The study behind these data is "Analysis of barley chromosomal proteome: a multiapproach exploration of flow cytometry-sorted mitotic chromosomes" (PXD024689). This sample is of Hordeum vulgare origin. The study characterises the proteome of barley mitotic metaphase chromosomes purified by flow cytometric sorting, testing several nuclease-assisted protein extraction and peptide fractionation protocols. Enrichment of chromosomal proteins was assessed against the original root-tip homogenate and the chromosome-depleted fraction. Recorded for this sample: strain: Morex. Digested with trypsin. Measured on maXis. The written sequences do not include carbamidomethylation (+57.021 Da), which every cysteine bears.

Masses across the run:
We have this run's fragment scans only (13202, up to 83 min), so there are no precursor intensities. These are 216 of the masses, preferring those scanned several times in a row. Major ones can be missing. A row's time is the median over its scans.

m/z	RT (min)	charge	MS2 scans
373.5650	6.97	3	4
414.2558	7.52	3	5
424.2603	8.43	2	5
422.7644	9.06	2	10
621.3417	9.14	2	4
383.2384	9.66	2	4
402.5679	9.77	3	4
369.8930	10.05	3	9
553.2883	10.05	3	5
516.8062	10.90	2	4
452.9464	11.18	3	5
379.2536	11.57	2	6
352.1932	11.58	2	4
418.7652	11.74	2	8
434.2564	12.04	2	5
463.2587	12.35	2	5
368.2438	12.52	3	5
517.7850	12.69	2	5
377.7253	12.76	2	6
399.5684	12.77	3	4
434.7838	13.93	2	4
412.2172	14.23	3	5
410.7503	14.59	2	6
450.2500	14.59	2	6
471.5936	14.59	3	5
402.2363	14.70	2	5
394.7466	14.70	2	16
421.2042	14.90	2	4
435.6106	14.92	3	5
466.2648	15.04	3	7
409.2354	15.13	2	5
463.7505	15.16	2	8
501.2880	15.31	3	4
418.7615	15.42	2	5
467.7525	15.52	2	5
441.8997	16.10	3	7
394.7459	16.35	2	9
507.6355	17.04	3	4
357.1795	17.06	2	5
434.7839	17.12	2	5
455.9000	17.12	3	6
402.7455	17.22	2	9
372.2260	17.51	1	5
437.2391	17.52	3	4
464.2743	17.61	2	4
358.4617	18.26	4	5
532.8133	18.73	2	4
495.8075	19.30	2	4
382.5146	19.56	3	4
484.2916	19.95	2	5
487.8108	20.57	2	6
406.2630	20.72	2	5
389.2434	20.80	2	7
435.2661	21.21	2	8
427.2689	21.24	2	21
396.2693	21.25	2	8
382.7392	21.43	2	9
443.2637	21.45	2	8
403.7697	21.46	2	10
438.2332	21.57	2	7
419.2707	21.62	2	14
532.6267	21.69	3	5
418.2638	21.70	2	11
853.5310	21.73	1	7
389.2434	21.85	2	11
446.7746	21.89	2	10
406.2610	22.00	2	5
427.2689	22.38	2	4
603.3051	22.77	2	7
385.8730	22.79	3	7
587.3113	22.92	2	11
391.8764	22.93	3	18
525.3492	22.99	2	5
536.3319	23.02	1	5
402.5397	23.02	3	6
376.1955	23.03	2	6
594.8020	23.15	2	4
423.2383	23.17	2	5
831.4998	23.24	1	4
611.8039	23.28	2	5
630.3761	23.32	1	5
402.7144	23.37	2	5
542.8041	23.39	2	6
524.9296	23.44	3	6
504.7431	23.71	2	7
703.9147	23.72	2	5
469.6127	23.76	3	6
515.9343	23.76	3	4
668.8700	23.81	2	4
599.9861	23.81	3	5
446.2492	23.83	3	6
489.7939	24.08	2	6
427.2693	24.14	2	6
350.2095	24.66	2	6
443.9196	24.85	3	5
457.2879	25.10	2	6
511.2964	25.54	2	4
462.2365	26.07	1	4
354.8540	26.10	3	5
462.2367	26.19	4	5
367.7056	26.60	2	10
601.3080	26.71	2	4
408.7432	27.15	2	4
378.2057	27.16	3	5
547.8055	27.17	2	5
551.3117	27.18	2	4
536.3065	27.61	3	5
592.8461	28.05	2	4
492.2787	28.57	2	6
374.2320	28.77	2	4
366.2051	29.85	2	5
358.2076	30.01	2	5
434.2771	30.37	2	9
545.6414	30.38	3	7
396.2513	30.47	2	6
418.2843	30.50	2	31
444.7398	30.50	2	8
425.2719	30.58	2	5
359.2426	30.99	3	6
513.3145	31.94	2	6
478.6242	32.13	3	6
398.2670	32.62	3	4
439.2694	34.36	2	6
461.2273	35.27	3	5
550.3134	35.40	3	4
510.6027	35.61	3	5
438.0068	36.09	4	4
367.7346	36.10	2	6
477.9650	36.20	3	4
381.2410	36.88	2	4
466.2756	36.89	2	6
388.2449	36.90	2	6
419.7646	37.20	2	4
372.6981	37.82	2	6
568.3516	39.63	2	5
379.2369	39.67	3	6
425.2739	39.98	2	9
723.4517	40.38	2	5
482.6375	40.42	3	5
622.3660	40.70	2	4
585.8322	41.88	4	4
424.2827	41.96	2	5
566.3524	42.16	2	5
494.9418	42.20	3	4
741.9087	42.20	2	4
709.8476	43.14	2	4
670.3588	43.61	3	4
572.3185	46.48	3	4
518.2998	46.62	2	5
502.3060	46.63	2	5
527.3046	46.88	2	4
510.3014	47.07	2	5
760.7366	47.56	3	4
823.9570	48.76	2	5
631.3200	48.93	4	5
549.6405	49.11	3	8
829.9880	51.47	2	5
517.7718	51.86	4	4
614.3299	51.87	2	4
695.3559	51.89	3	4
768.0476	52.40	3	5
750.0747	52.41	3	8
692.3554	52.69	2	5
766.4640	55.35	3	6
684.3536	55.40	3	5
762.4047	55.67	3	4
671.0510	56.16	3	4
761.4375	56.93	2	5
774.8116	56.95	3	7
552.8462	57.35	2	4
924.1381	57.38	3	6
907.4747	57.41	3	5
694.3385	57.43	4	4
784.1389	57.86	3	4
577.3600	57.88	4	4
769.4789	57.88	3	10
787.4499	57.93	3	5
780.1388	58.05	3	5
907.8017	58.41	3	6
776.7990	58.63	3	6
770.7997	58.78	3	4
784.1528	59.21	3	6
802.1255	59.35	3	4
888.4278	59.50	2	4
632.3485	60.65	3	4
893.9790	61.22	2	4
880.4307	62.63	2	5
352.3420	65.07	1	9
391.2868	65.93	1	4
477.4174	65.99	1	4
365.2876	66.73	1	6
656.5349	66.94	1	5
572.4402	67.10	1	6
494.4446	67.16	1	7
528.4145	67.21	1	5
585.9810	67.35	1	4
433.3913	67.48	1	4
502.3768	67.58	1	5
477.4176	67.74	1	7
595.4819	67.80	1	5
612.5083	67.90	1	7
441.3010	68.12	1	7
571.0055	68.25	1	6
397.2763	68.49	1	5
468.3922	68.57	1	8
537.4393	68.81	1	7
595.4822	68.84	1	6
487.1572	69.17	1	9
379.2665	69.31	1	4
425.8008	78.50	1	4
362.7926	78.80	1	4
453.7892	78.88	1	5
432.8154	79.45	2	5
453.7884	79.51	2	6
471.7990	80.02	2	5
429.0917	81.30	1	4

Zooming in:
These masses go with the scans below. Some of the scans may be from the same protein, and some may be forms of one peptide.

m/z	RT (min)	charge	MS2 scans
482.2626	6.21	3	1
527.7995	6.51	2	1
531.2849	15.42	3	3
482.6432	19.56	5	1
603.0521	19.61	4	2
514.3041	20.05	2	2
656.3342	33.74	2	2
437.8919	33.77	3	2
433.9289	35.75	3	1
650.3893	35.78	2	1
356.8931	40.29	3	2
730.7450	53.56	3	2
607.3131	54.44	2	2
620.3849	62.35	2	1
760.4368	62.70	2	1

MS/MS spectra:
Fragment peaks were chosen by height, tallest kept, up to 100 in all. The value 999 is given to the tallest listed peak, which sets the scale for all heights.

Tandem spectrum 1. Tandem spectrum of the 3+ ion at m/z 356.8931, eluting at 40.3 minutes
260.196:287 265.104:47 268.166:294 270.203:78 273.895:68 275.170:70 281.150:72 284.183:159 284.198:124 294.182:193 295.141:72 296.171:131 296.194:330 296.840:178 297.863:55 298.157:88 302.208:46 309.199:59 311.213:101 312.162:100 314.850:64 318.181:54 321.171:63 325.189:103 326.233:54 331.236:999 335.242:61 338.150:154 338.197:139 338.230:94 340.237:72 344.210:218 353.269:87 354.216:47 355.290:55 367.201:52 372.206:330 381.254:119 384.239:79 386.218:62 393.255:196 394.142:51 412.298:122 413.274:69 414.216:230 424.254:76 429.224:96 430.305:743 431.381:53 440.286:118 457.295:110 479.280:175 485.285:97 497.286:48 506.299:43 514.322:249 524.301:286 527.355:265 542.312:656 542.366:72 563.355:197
Suggested sequence: KWGLGPVALK (confidence 99%)
Peaks accounted for: 260.196 [y2]; 331.236 [y3]; 430.305 [y4]; 527.355 [y5]; 372.206 [b3]; 485.285 [b4]; 542.312 [b5]; 413.274 [y4-NH3]; 284.183 [y6-NH3 2+]; 298.157 [b2-NH3]; 524.301 [b5-H2O]; 344.210 [a3]; 457.295 [a4]; 268.166 [int(LGP)]; 284.198 [int(VAL)]; 325.189 [int(GLGP)]; 381.254 [int(PVAL)]; 414.216 [int(WGLG)]

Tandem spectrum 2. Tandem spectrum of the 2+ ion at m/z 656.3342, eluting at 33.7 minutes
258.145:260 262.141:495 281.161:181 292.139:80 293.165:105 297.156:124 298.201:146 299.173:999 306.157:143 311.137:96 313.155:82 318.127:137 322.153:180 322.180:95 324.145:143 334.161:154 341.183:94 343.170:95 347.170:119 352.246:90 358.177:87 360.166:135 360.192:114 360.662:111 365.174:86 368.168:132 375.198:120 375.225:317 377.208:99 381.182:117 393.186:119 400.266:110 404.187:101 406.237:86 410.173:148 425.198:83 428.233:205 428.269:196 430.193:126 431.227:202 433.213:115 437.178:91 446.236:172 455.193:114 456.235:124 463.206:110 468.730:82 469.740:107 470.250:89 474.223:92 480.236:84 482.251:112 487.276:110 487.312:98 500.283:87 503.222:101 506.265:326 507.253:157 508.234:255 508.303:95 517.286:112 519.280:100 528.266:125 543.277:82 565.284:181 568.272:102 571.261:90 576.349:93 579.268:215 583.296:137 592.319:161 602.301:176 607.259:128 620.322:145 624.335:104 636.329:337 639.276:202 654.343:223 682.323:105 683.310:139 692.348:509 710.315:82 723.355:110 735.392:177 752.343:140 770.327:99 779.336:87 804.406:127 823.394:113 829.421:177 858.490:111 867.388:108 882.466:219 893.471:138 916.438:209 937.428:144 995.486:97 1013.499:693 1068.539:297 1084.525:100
Suggested sequence: LNAPSHWMLDK (confidence 99%)
Peaks accounted for: 262.141 [y2]; 375.225 [y3]; 506.265 [y4]; 692.348 [y5]; 916.438 [y7]; 1013.499 [y8]; 507.253 [y8 2+]; 1084.525 [y9]; 299.173 [b3]; 620.322 [b6]; 937.428 [b8]; 995.486 [y8-H2O]; 281.161 [b3-H2O]; 602.301 [b6-H2O]; 592.319 [a6]; 322.153 [int(PSH)]; 508.234 [int(PSHW)]; 568.272 [int(HWML)]; 639.276 [int(PSHWM)]

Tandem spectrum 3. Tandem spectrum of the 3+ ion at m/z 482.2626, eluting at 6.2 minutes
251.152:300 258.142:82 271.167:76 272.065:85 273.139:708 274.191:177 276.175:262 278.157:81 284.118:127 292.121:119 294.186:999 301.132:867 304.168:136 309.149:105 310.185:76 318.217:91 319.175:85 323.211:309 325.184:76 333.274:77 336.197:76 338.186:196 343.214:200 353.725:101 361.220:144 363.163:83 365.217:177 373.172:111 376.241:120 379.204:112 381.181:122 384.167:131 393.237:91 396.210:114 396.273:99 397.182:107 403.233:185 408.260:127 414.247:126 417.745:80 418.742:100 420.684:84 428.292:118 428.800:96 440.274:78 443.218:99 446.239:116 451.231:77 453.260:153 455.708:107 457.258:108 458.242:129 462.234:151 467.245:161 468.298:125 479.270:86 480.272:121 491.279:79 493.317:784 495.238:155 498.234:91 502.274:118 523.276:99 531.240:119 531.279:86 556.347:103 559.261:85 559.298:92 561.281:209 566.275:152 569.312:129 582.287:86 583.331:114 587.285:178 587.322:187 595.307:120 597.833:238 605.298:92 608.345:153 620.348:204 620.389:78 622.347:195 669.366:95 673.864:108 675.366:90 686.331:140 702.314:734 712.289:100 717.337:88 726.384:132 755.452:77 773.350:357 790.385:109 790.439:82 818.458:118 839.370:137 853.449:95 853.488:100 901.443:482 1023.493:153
Suggested sequence: LHSVRDEDAKFK (confidence 65%)
Peaks accounted for: 294.186 [y2]; 493.317 [y4]; 608.345 [y5]; 251.152 [b2]; 338.186 [b3]; 1023.493 [b9]; 276.175 [y2-H2O]

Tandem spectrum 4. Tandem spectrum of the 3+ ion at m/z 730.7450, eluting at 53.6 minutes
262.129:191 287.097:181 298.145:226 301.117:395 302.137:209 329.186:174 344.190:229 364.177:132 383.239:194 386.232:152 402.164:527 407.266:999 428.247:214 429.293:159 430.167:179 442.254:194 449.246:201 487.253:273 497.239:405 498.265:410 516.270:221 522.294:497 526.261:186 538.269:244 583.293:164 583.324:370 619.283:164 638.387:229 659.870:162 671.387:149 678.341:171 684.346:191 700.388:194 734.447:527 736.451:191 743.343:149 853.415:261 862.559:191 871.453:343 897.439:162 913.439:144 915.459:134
Suggested sequence: ANDTIKLDLETNKIVDFIK (confidence 90%)
Peaks accounted for: 407.266 [y3]; 522.294 [y4]; 734.447 [y6]; 301.117 [b3]; 402.164 [b4]; 871.453 [b8]; 497.239 [b5-H2O]

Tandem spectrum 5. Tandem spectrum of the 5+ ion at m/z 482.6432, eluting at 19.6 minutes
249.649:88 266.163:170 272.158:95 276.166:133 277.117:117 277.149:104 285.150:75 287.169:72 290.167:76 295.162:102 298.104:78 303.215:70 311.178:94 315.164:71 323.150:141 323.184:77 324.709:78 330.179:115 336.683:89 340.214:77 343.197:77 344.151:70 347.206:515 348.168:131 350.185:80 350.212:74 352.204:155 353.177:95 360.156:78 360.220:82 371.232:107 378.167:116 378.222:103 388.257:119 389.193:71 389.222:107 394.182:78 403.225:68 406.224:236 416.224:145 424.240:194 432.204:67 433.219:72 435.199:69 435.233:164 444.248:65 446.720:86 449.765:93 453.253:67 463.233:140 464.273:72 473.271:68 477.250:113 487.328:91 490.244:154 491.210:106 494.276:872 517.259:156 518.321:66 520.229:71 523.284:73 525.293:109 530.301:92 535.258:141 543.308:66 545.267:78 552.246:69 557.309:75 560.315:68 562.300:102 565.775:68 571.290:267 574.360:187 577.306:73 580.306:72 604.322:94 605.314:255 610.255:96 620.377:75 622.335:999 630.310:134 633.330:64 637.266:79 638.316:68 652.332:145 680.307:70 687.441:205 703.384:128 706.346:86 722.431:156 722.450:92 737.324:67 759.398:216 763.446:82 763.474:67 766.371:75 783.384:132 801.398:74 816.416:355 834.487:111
Suggested sequence: HKGTFETIHVEDAQGHQFATR (confidence 99%)
Peaks accounted for: 276.166 [y2]; 347.206 [y3]; 494.276 [y4]; 622.335 [y5]; 759.398 [y6]; 816.416 [y7]; 565.775 [y10 2+]; 266.163 [b2]; 323.184 [b3]; 801.398 [b7]; 330.179 [y3-NH3]; 477.250 [y4-NH3]; 604.322 [y5-H2O]; 605.314 [y5-NH3]; 406.224 [b4-H2O]; 277.149 [b5-H2O 2+]; 783.384 [b7-H2O]; 323.150 [int(QGH)]; 344.151 [int(VED)]; 360.156 [int(TFE-H2O)]; 378.167 [int(TFE)]
Probably mixed in: KM[Oxidation]LSVQLK (2+, m/z 481.79): 388.257 [y3]; 389.222 [b3]; 487.328 [y4]; 574.360 [y5]; 687.441 [y6]; 703.384 [b6]; 834.487 [y7]

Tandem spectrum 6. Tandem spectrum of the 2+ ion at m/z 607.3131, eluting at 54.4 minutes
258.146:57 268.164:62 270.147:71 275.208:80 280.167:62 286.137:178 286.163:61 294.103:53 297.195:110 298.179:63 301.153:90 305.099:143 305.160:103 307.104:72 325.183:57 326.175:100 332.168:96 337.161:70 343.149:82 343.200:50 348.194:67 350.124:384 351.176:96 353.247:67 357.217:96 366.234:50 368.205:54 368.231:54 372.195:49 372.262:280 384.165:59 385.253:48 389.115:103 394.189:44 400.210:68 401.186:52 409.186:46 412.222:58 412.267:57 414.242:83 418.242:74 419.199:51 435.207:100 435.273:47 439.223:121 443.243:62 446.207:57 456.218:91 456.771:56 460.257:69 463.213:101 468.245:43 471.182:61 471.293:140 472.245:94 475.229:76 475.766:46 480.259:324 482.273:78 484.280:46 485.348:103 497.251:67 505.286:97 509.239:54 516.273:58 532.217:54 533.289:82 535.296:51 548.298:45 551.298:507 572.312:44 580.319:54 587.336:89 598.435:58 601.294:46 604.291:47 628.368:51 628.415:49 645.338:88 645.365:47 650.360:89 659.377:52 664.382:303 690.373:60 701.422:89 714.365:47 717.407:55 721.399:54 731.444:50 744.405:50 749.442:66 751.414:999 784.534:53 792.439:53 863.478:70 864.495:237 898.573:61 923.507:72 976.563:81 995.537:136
Suggested sequence: SMMISLASAFR (confidence 99%)
Peaks accounted for: 480.259 [y4]; 551.298 [y5]; 664.382 [y6]; 751.414 [y7]; 864.495 [y8]; 995.537 [y9]; 350.124 [b3]; 463.213 [b4]; 305.160 [y2-NH3]; 533.289 [y5-H2O]; 332.168 [int(MIS)]; 343.200 [int(LASA)]

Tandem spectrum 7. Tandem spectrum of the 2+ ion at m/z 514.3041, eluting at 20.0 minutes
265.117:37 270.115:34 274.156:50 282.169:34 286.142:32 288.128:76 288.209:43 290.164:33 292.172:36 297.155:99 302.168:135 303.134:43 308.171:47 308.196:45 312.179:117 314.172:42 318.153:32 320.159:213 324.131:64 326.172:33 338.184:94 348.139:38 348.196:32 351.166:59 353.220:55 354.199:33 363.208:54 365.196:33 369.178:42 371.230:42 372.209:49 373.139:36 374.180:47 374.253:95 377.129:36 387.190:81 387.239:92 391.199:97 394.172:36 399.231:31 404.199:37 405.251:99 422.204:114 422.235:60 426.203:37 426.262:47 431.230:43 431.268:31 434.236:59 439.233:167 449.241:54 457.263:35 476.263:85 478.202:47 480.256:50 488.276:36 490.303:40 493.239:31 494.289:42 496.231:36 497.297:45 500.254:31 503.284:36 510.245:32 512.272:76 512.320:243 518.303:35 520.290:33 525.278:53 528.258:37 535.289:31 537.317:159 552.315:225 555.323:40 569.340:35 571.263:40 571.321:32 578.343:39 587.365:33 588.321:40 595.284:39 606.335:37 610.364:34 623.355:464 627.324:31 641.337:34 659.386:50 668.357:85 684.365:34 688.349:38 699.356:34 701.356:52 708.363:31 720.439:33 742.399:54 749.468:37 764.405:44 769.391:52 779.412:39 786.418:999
Suggested sequence: LKYALTYR (confidence 99%)
Peaks accounted for: 338.184 [y2]; 439.233 [y3]; 552.315 [y4]; 623.355 [y5]; 312.179 [y5 2+]; 786.418 [y6]; 405.251 [b3]; 422.204 [y3-NH3]; 535.289 [y4-NH3]; 606.335 [y5-NH3]; 769.391 [y6-NH3]; 449.241 [y7-NH3 2+]; 387.239 [b3-H2O]; 348.196 [int(YAL)]

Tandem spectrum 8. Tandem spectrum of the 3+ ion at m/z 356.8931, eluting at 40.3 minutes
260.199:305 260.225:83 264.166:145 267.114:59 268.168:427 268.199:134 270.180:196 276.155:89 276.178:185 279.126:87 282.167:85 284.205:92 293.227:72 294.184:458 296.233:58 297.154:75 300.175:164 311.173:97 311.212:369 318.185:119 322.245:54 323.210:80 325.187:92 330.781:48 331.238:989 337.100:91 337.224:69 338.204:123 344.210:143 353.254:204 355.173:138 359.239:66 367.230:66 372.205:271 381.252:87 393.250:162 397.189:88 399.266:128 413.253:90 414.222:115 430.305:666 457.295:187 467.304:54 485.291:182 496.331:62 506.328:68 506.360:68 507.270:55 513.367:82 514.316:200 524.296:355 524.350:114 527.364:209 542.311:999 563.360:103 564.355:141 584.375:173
The same precursor as scan 1 and at about the same time. Shared peaks include that scan's b3, b4, b5, y2, y3, y4 and y5.
Suggested sequence: KWGLGPVALK (confidence 99%)
Peaks accounted for: 260.199 [y2]; 331.238 [y3]; 430.305 [y4]; 527.364 [y5]; 584.375 [y6]; 372.205 [b3]; 485.291 [b4]; 542.311 [b5]; 524.296 [b5-H2O]; 344.210 [a3]; 457.295 [a4]; 514.316 [a5]; 268.168 [int(LGP)]; 325.187 [int(GLGP)]; 381.252 [int(PVAL)]

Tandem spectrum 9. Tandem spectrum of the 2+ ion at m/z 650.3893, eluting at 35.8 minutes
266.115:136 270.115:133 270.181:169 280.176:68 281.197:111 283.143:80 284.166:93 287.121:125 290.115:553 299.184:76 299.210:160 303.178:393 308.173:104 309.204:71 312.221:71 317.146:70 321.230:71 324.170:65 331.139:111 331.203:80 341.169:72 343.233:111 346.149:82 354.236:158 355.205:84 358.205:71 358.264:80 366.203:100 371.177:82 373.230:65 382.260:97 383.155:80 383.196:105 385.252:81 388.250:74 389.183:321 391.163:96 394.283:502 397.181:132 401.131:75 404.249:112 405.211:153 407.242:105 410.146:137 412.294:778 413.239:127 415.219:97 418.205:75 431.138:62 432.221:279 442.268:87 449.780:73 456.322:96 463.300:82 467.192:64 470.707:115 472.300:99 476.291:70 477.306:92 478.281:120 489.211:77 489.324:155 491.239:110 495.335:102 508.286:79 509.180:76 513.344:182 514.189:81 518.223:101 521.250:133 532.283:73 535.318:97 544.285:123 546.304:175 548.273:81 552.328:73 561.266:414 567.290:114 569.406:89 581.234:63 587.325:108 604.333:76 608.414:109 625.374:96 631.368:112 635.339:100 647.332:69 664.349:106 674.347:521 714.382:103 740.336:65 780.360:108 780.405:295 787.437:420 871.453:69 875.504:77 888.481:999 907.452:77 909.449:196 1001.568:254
Suggested sequence: GIKLTIIEEQR (confidence 99%)
Peaks accounted for: 303.178 [y2]; 432.221 [y3]; 561.266 [y4]; 674.347 [y5]; 787.437 [y6]; 888.481 [y7]; 1001.568 [y8]; 299.210 [b3]; 412.294 [b4]; 513.344 [b5]; 871.453 [y7-NH3]; 281.197 [b3-H2O]; 394.283 [b4-H2O]; 495.335 [b5-H2O]; 608.414 [b6-H2O]; 456.322 [int(IKLT)]

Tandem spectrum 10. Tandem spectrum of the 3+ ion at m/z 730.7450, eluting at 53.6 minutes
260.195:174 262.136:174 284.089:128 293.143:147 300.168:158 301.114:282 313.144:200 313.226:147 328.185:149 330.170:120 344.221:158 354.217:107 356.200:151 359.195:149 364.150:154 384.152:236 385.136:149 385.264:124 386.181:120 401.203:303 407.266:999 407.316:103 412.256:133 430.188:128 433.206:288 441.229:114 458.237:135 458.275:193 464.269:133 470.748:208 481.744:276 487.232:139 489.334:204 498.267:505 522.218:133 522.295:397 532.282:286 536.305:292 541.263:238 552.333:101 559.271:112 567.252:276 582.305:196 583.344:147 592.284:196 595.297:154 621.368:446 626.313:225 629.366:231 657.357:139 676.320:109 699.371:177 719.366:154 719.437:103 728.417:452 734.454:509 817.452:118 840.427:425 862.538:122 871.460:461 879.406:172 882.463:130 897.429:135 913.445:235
Same precursor as scan 4 and at about the same time. The peaks in common include scan 4's b3, b8, y3, y4 and y6.
Suggested sequence: ANDTIKLDLETNKIVDFIK (confidence 90%)
Peaks accounted for: 260.195 [y2]; 407.266 [y3]; 522.295 [y4]; 621.368 [y5]; 734.454 [y6]; 862.538 [y7]; 301.114 [b3]; 871.460 [b8]; 284.089 [b3-NH3]; 384.152 [b4-H2O]; 385.136 [b4-NH3]; 626.313 [b6-NH3]; 328.185 [int(IVD)]

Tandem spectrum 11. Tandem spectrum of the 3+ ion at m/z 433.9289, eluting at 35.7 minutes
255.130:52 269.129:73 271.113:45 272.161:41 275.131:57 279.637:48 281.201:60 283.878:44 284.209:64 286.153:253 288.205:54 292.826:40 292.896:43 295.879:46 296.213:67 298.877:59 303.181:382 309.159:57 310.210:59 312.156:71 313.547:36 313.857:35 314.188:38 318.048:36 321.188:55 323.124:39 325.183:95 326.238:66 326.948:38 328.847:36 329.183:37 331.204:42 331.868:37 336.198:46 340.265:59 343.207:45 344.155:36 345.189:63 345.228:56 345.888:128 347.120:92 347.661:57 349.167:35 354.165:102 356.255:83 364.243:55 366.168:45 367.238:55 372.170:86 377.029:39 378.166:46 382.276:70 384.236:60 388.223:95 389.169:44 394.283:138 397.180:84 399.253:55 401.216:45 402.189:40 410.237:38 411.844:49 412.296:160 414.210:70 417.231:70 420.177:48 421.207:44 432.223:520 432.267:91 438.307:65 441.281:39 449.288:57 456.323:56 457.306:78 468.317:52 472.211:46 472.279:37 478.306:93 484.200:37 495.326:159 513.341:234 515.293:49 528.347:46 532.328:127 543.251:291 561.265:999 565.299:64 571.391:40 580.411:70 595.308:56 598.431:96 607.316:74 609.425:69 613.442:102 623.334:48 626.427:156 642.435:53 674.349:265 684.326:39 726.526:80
Same neutral mass as scan 9, at another charge and at about the same time. Recurring here: scan 9's b4, b5, y2, y3, y4 and y5.
Suggested sequence: GIKLTIIEEQR (confidence 99%)
Peaks accounted for: 303.181 [y2]; 432.223 [y3]; 561.265 [y4]; 674.349 [y5]; 412.296 [b4]; 513.341 [b5]; 626.427 [b6]; 286.153 [y2-NH3]; 414.210 [y3-H2O]; 543.251 [y4-H2O]; 281.201 [b3-H2O]; 394.283 [b4-H2O]; 495.326 [b5-H2O]; 598.431 [a6]; 456.323 [int(IKLT)]

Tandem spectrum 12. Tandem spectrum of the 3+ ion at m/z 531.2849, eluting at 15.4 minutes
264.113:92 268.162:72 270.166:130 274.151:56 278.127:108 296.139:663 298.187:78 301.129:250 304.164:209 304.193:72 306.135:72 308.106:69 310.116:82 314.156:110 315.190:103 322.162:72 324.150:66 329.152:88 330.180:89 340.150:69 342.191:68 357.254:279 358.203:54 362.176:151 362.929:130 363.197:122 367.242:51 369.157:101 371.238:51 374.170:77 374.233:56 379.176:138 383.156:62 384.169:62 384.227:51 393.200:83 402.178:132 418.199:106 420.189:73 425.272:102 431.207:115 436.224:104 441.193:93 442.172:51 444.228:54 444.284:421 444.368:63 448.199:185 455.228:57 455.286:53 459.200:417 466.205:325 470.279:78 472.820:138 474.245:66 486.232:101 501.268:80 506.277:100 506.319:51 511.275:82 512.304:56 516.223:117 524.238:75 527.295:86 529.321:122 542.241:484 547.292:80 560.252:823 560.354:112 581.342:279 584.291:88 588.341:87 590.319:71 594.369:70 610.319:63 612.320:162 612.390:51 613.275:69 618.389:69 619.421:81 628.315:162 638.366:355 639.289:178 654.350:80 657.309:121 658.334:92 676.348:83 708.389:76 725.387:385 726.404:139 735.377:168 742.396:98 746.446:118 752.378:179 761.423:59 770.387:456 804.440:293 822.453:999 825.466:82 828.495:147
Suggested sequence: TGHYTPLPSGHSPLK (confidence 99%)
Peaks accounted for: 357.254 [y3]; 444.284 [y4]; 581.342 [y5]; 638.366 [y6]; 725.387 [y7]; 363.197 [y7 2+]; 822.453 [y8]; 296.139 [b3]; 459.200 [b4]; 560.252 [b5]; 657.309 [b6]; 329.152 [b6 2+]; 770.387 [b7]; 804.440 [y8-H2O]; 708.389 [y13-H2O 2+]; 278.127 [b3-H2O]; 441.193 [b4-H2O]; 542.241 [b5-H2O]; 639.289 [b6-H2O]; 752.378 [b7-H2O]; 431.207 [a4]; 742.396 [a7]; 301.129 [int(HY)]; 379.176 [int(PSGH)]; 384.169 [int(HYT-H2O)]; 402.178 [int(HYT)]; 466.205 [int(PSGHS)]

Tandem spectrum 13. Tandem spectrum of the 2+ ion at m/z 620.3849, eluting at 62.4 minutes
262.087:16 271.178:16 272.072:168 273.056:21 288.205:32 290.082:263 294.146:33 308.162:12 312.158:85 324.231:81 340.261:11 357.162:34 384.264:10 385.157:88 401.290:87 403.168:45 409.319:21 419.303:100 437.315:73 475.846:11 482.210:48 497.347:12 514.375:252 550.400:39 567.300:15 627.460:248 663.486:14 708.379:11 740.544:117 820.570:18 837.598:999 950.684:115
Suggested sequence: ECLPLILILR (confidence 98%)
Peaks accounted for: 288.205 [y2]; 401.290 [y3]; 514.375 [y4]; 627.460 [y5]; 740.544 [y6]; 837.598 [y7]; 419.303 [y7 2+]; 950.684 [y8]; 475.846 [y8 2+]; 290.082 [b2]; 403.168 [b3]; 271.178 [y2-NH3]; 384.264 [y3-NH3]; 497.347 [y4-NH3]; 820.570 [y7-NH3]; 272.072 [b2-H2O]; 385.157 [b3-H2O]; 482.210 [b4-H2O]; 708.379 [b6-H2O]; 262.087 [a2]; 324.231 [int(LPL)]; 340.261 [int(LIL)]; 437.315 [int(LPLI)]; 550.400 [int(PLILI)]; 663.486 [int(PLILIL)]

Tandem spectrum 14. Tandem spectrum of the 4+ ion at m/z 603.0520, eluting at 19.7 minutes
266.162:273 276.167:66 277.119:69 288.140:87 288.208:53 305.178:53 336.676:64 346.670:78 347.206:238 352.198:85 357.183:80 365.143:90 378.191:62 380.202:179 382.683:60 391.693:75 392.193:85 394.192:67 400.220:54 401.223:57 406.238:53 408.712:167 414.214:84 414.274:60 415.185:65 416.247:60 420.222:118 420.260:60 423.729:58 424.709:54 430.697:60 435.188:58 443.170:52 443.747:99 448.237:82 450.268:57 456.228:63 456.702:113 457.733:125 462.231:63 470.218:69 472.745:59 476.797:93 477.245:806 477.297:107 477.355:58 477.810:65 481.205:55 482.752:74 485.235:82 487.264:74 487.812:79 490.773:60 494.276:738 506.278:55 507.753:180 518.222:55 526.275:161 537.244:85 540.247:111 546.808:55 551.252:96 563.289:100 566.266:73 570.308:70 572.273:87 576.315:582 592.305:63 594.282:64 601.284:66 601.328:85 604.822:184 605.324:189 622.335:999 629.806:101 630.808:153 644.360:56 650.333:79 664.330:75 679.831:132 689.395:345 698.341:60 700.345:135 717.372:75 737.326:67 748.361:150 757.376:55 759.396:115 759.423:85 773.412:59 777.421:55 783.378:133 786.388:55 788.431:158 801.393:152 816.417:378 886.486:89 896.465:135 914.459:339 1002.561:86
Same neutral mass as scan 5, at another charge and at about the same time. Recurring here: scan 5's b2, b7, y2, y3, y4, y5, y6 and y7.
Suggested sequence: HKGTFETIHVEDAQGHQFATR (confidence 99%)
Peaks accounted for: 276.167 [y2]; 347.206 [y3]; 494.276 [y4]; 622.335 [y5]; 759.396 [y6]; 380.202 [y6 2+]; 816.417 [y7]; 408.712 [y7 2+]; 472.745 [y8 2+]; 679.831 [y12 2+]; 748.361 [y13 2+]; 266.162 [b2]; 700.345 [b6]; 801.393 [b7]; 526.275 [b9 2+]; 477.245 [y4-NH3]; 305.178 [b3-H2O]; 783.378 [b7-H2O]; 392.193 [b7-H2O 2+]; 896.465 [b8-H2O]; 277.119 [int(FE)]; 352.198 [int(TIH)]; 415.185 [int(VEDA)]; 435.188 [int(GTFE)]; 470.218 [int(GHQF)]; 481.205 [int(HVED)]

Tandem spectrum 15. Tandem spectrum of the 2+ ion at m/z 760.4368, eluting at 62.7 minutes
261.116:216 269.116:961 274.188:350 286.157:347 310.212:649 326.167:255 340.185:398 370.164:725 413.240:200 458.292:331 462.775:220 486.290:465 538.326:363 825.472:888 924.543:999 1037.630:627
Suggested sequence: RVVMPLEVILTSY (confidence 99%)
Peaks accounted for: 269.116 [y2]; 370.164 [y3]; 486.290 [b4]; 825.472 [b7]; 413.240 [b7 2+]; 924.543 [b8]; 462.775 [b8 2+]; 1037.630 [b9]; 458.292 [a4]

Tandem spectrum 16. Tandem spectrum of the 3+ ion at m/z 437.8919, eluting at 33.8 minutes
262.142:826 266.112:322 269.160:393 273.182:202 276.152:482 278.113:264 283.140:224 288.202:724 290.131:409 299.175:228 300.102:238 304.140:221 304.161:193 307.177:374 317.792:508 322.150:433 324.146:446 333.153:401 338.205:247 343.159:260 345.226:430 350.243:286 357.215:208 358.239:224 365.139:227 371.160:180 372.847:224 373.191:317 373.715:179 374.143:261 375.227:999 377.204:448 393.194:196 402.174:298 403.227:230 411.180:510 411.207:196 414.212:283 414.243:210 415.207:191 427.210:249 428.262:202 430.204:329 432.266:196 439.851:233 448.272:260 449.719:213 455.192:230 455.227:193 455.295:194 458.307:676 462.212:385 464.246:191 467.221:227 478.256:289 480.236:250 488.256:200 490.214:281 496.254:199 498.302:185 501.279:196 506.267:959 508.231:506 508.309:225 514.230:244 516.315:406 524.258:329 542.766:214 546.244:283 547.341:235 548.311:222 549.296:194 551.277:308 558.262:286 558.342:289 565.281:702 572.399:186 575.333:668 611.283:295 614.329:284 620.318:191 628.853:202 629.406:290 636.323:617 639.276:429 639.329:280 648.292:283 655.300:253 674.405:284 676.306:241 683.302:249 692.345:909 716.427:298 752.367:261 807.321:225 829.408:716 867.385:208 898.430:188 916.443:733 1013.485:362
The same neutral mass as scan 2, at another charge and at about the same time. Recurring here: scan 2's b3, b6, y2, y3, y4, y5, y7 and y8.
Suggested sequence: LNAPSHWMLDK (confidence 99%)
Peaks accounted for: 262.142 [y2]; 375.227 [y3]; 506.267 [y4]; 692.345 [y5]; 829.408 [y6]; 415.207 [y6 2+]; 916.443 [y7]; 1013.485 [y8]; 542.766 [y9 2+]; 299.175 [b3]; 620.318 [b6]; 357.215 [y3-H2O]; 488.256 [y4-H2O]; 898.430 [y7-H2O]; 449.719 [y7-H2O 2+]; 283.140 [int(NAP)]; 304.140 [int(PSH-H2O)]; 322.150 [int(PSH)]; 411.180 [int(SHW)]; 455.192 [int(HWM)]; 508.231 [int(PSHW)]; 546.244 [int(WMLD)]; 639.276 [int(PSHWM)]

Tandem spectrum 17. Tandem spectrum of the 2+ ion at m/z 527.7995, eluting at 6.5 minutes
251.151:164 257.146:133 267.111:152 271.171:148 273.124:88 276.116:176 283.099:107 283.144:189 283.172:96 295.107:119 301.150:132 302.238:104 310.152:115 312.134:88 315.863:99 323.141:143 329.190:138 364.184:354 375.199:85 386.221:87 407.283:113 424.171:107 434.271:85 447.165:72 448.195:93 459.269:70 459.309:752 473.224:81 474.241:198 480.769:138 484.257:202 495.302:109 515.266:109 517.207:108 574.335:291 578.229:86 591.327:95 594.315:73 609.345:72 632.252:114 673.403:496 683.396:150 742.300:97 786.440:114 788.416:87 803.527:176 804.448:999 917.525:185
Suggested sequence: HIMVDGKVR (confidence 99%)
Peaks accounted for: 459.309 [y4]; 574.335 [y5]; 673.403 [y6]; 804.448 [y7]; 917.525 [y8]; 459.269 [y8 2+]; 251.151 [b2]; 786.440 [y7-H2O]; 364.184 [b3-H2O]

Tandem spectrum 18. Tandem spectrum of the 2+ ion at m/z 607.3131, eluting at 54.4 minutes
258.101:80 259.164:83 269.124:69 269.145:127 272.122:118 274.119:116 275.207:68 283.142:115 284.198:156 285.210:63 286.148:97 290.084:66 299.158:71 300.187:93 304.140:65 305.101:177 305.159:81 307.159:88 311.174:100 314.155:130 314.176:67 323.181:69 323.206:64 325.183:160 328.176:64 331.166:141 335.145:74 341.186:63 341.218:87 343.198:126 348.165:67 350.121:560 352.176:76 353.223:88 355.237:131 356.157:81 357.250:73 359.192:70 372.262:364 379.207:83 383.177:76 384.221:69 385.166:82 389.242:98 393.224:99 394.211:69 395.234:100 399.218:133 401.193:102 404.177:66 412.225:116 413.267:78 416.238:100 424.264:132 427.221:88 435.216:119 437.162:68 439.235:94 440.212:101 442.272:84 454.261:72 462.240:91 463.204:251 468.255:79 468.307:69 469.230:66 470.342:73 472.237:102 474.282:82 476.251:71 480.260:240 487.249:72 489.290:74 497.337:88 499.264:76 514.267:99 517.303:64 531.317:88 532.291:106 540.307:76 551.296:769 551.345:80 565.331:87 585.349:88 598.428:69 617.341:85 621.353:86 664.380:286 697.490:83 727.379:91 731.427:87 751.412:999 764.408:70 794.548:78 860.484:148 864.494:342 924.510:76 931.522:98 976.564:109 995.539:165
The same precursor as scan 6 and at about the same time. Recurring here: that scan's b3, b4, y4, y5, y6, y7, y8 and y9.
Suggested sequence: SMMISLASAFR (confidence 99%)
Peaks accounted for: 393.224 [y3]; 480.260 [y4]; 551.296 [y5]; 664.380 [y6]; 751.412 [y7]; 864.494 [y8]; 995.539 [y9]; 350.121 [b3]; 463.204 [b4]; 305.159 [y2-NH3]; 343.198 [int(LASA)]; 359.192 [int(SLAS)]

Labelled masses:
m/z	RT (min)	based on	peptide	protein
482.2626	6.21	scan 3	LHSVRDEDAKFK (uncertain)	40S ribosomal protein S4 (F2DIR3), if the peptide is right
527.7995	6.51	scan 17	HIMVDGKVR	40S ribosomal protein S4 (F2DIR3)
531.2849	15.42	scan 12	TGHYTPLPSGHSPLK	Uncharacterized protein (A0A8I6WLF6)
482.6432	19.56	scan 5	HKGTFETIHVEDAQGHQFATR	40S ribosomal protein S4 (F2DIR3)
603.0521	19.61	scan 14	HKGTFETIHVEDAQGHQFATR	40S ribosomal protein S4 (F2DIR3)
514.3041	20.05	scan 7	LKYALTYR	40S ribosomal protein S4 (F2DIR3)
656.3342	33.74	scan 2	LNAPSHWMLDK	40S ribosomal protein S4 (F2DIR3)
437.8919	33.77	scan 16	LNAPSHWMLDK	40S ribosomal protein S4 (F2DIR3)
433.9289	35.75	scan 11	GIKLTIIEEQR	40S ribosomal protein S4 (F2DIR3)
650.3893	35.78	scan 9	GIKLTIIEEQR	40S ribosomal protein S4 (F2DIR3)
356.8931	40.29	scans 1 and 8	KWGLGPVALK	Uncharacterized protein (A0A8I6WLF6)
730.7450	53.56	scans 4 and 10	ANDTIKLDLETNKIVDFIK	40S ribosomal protein S4 (F2DIR3)
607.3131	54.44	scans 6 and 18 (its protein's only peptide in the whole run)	SMMISLASAFR	Enoyl-CoA hydratase (M0YT83) (rests on one peptide)
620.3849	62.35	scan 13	ECLPLILILR	40S ribosomal protein S4 (F2DIR3)
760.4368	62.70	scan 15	RVVMPLEVILTSY	Uncharacterized protein (A0A8I6WLF6)

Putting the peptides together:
- Scans 1, 8, 12 and 15: 3 peptides of Uncharacterized protein (LOC123425131, A0A8I6WLF6). These scans cover residues 79-93, 297-309 and 392-401 of its 605 residues.
- Scans 2, 4, 5, 7, 9, 10, 11, 13, 14, 16 and 17: 7 peptides of 40S ribosomal protein S4 (F2DIR3). These scans cover residues 12-22, 40-49, 52-59, 69-77, 156-174, 201-221 and 243-253 of its 265 residues. Scan 3 may belong here too.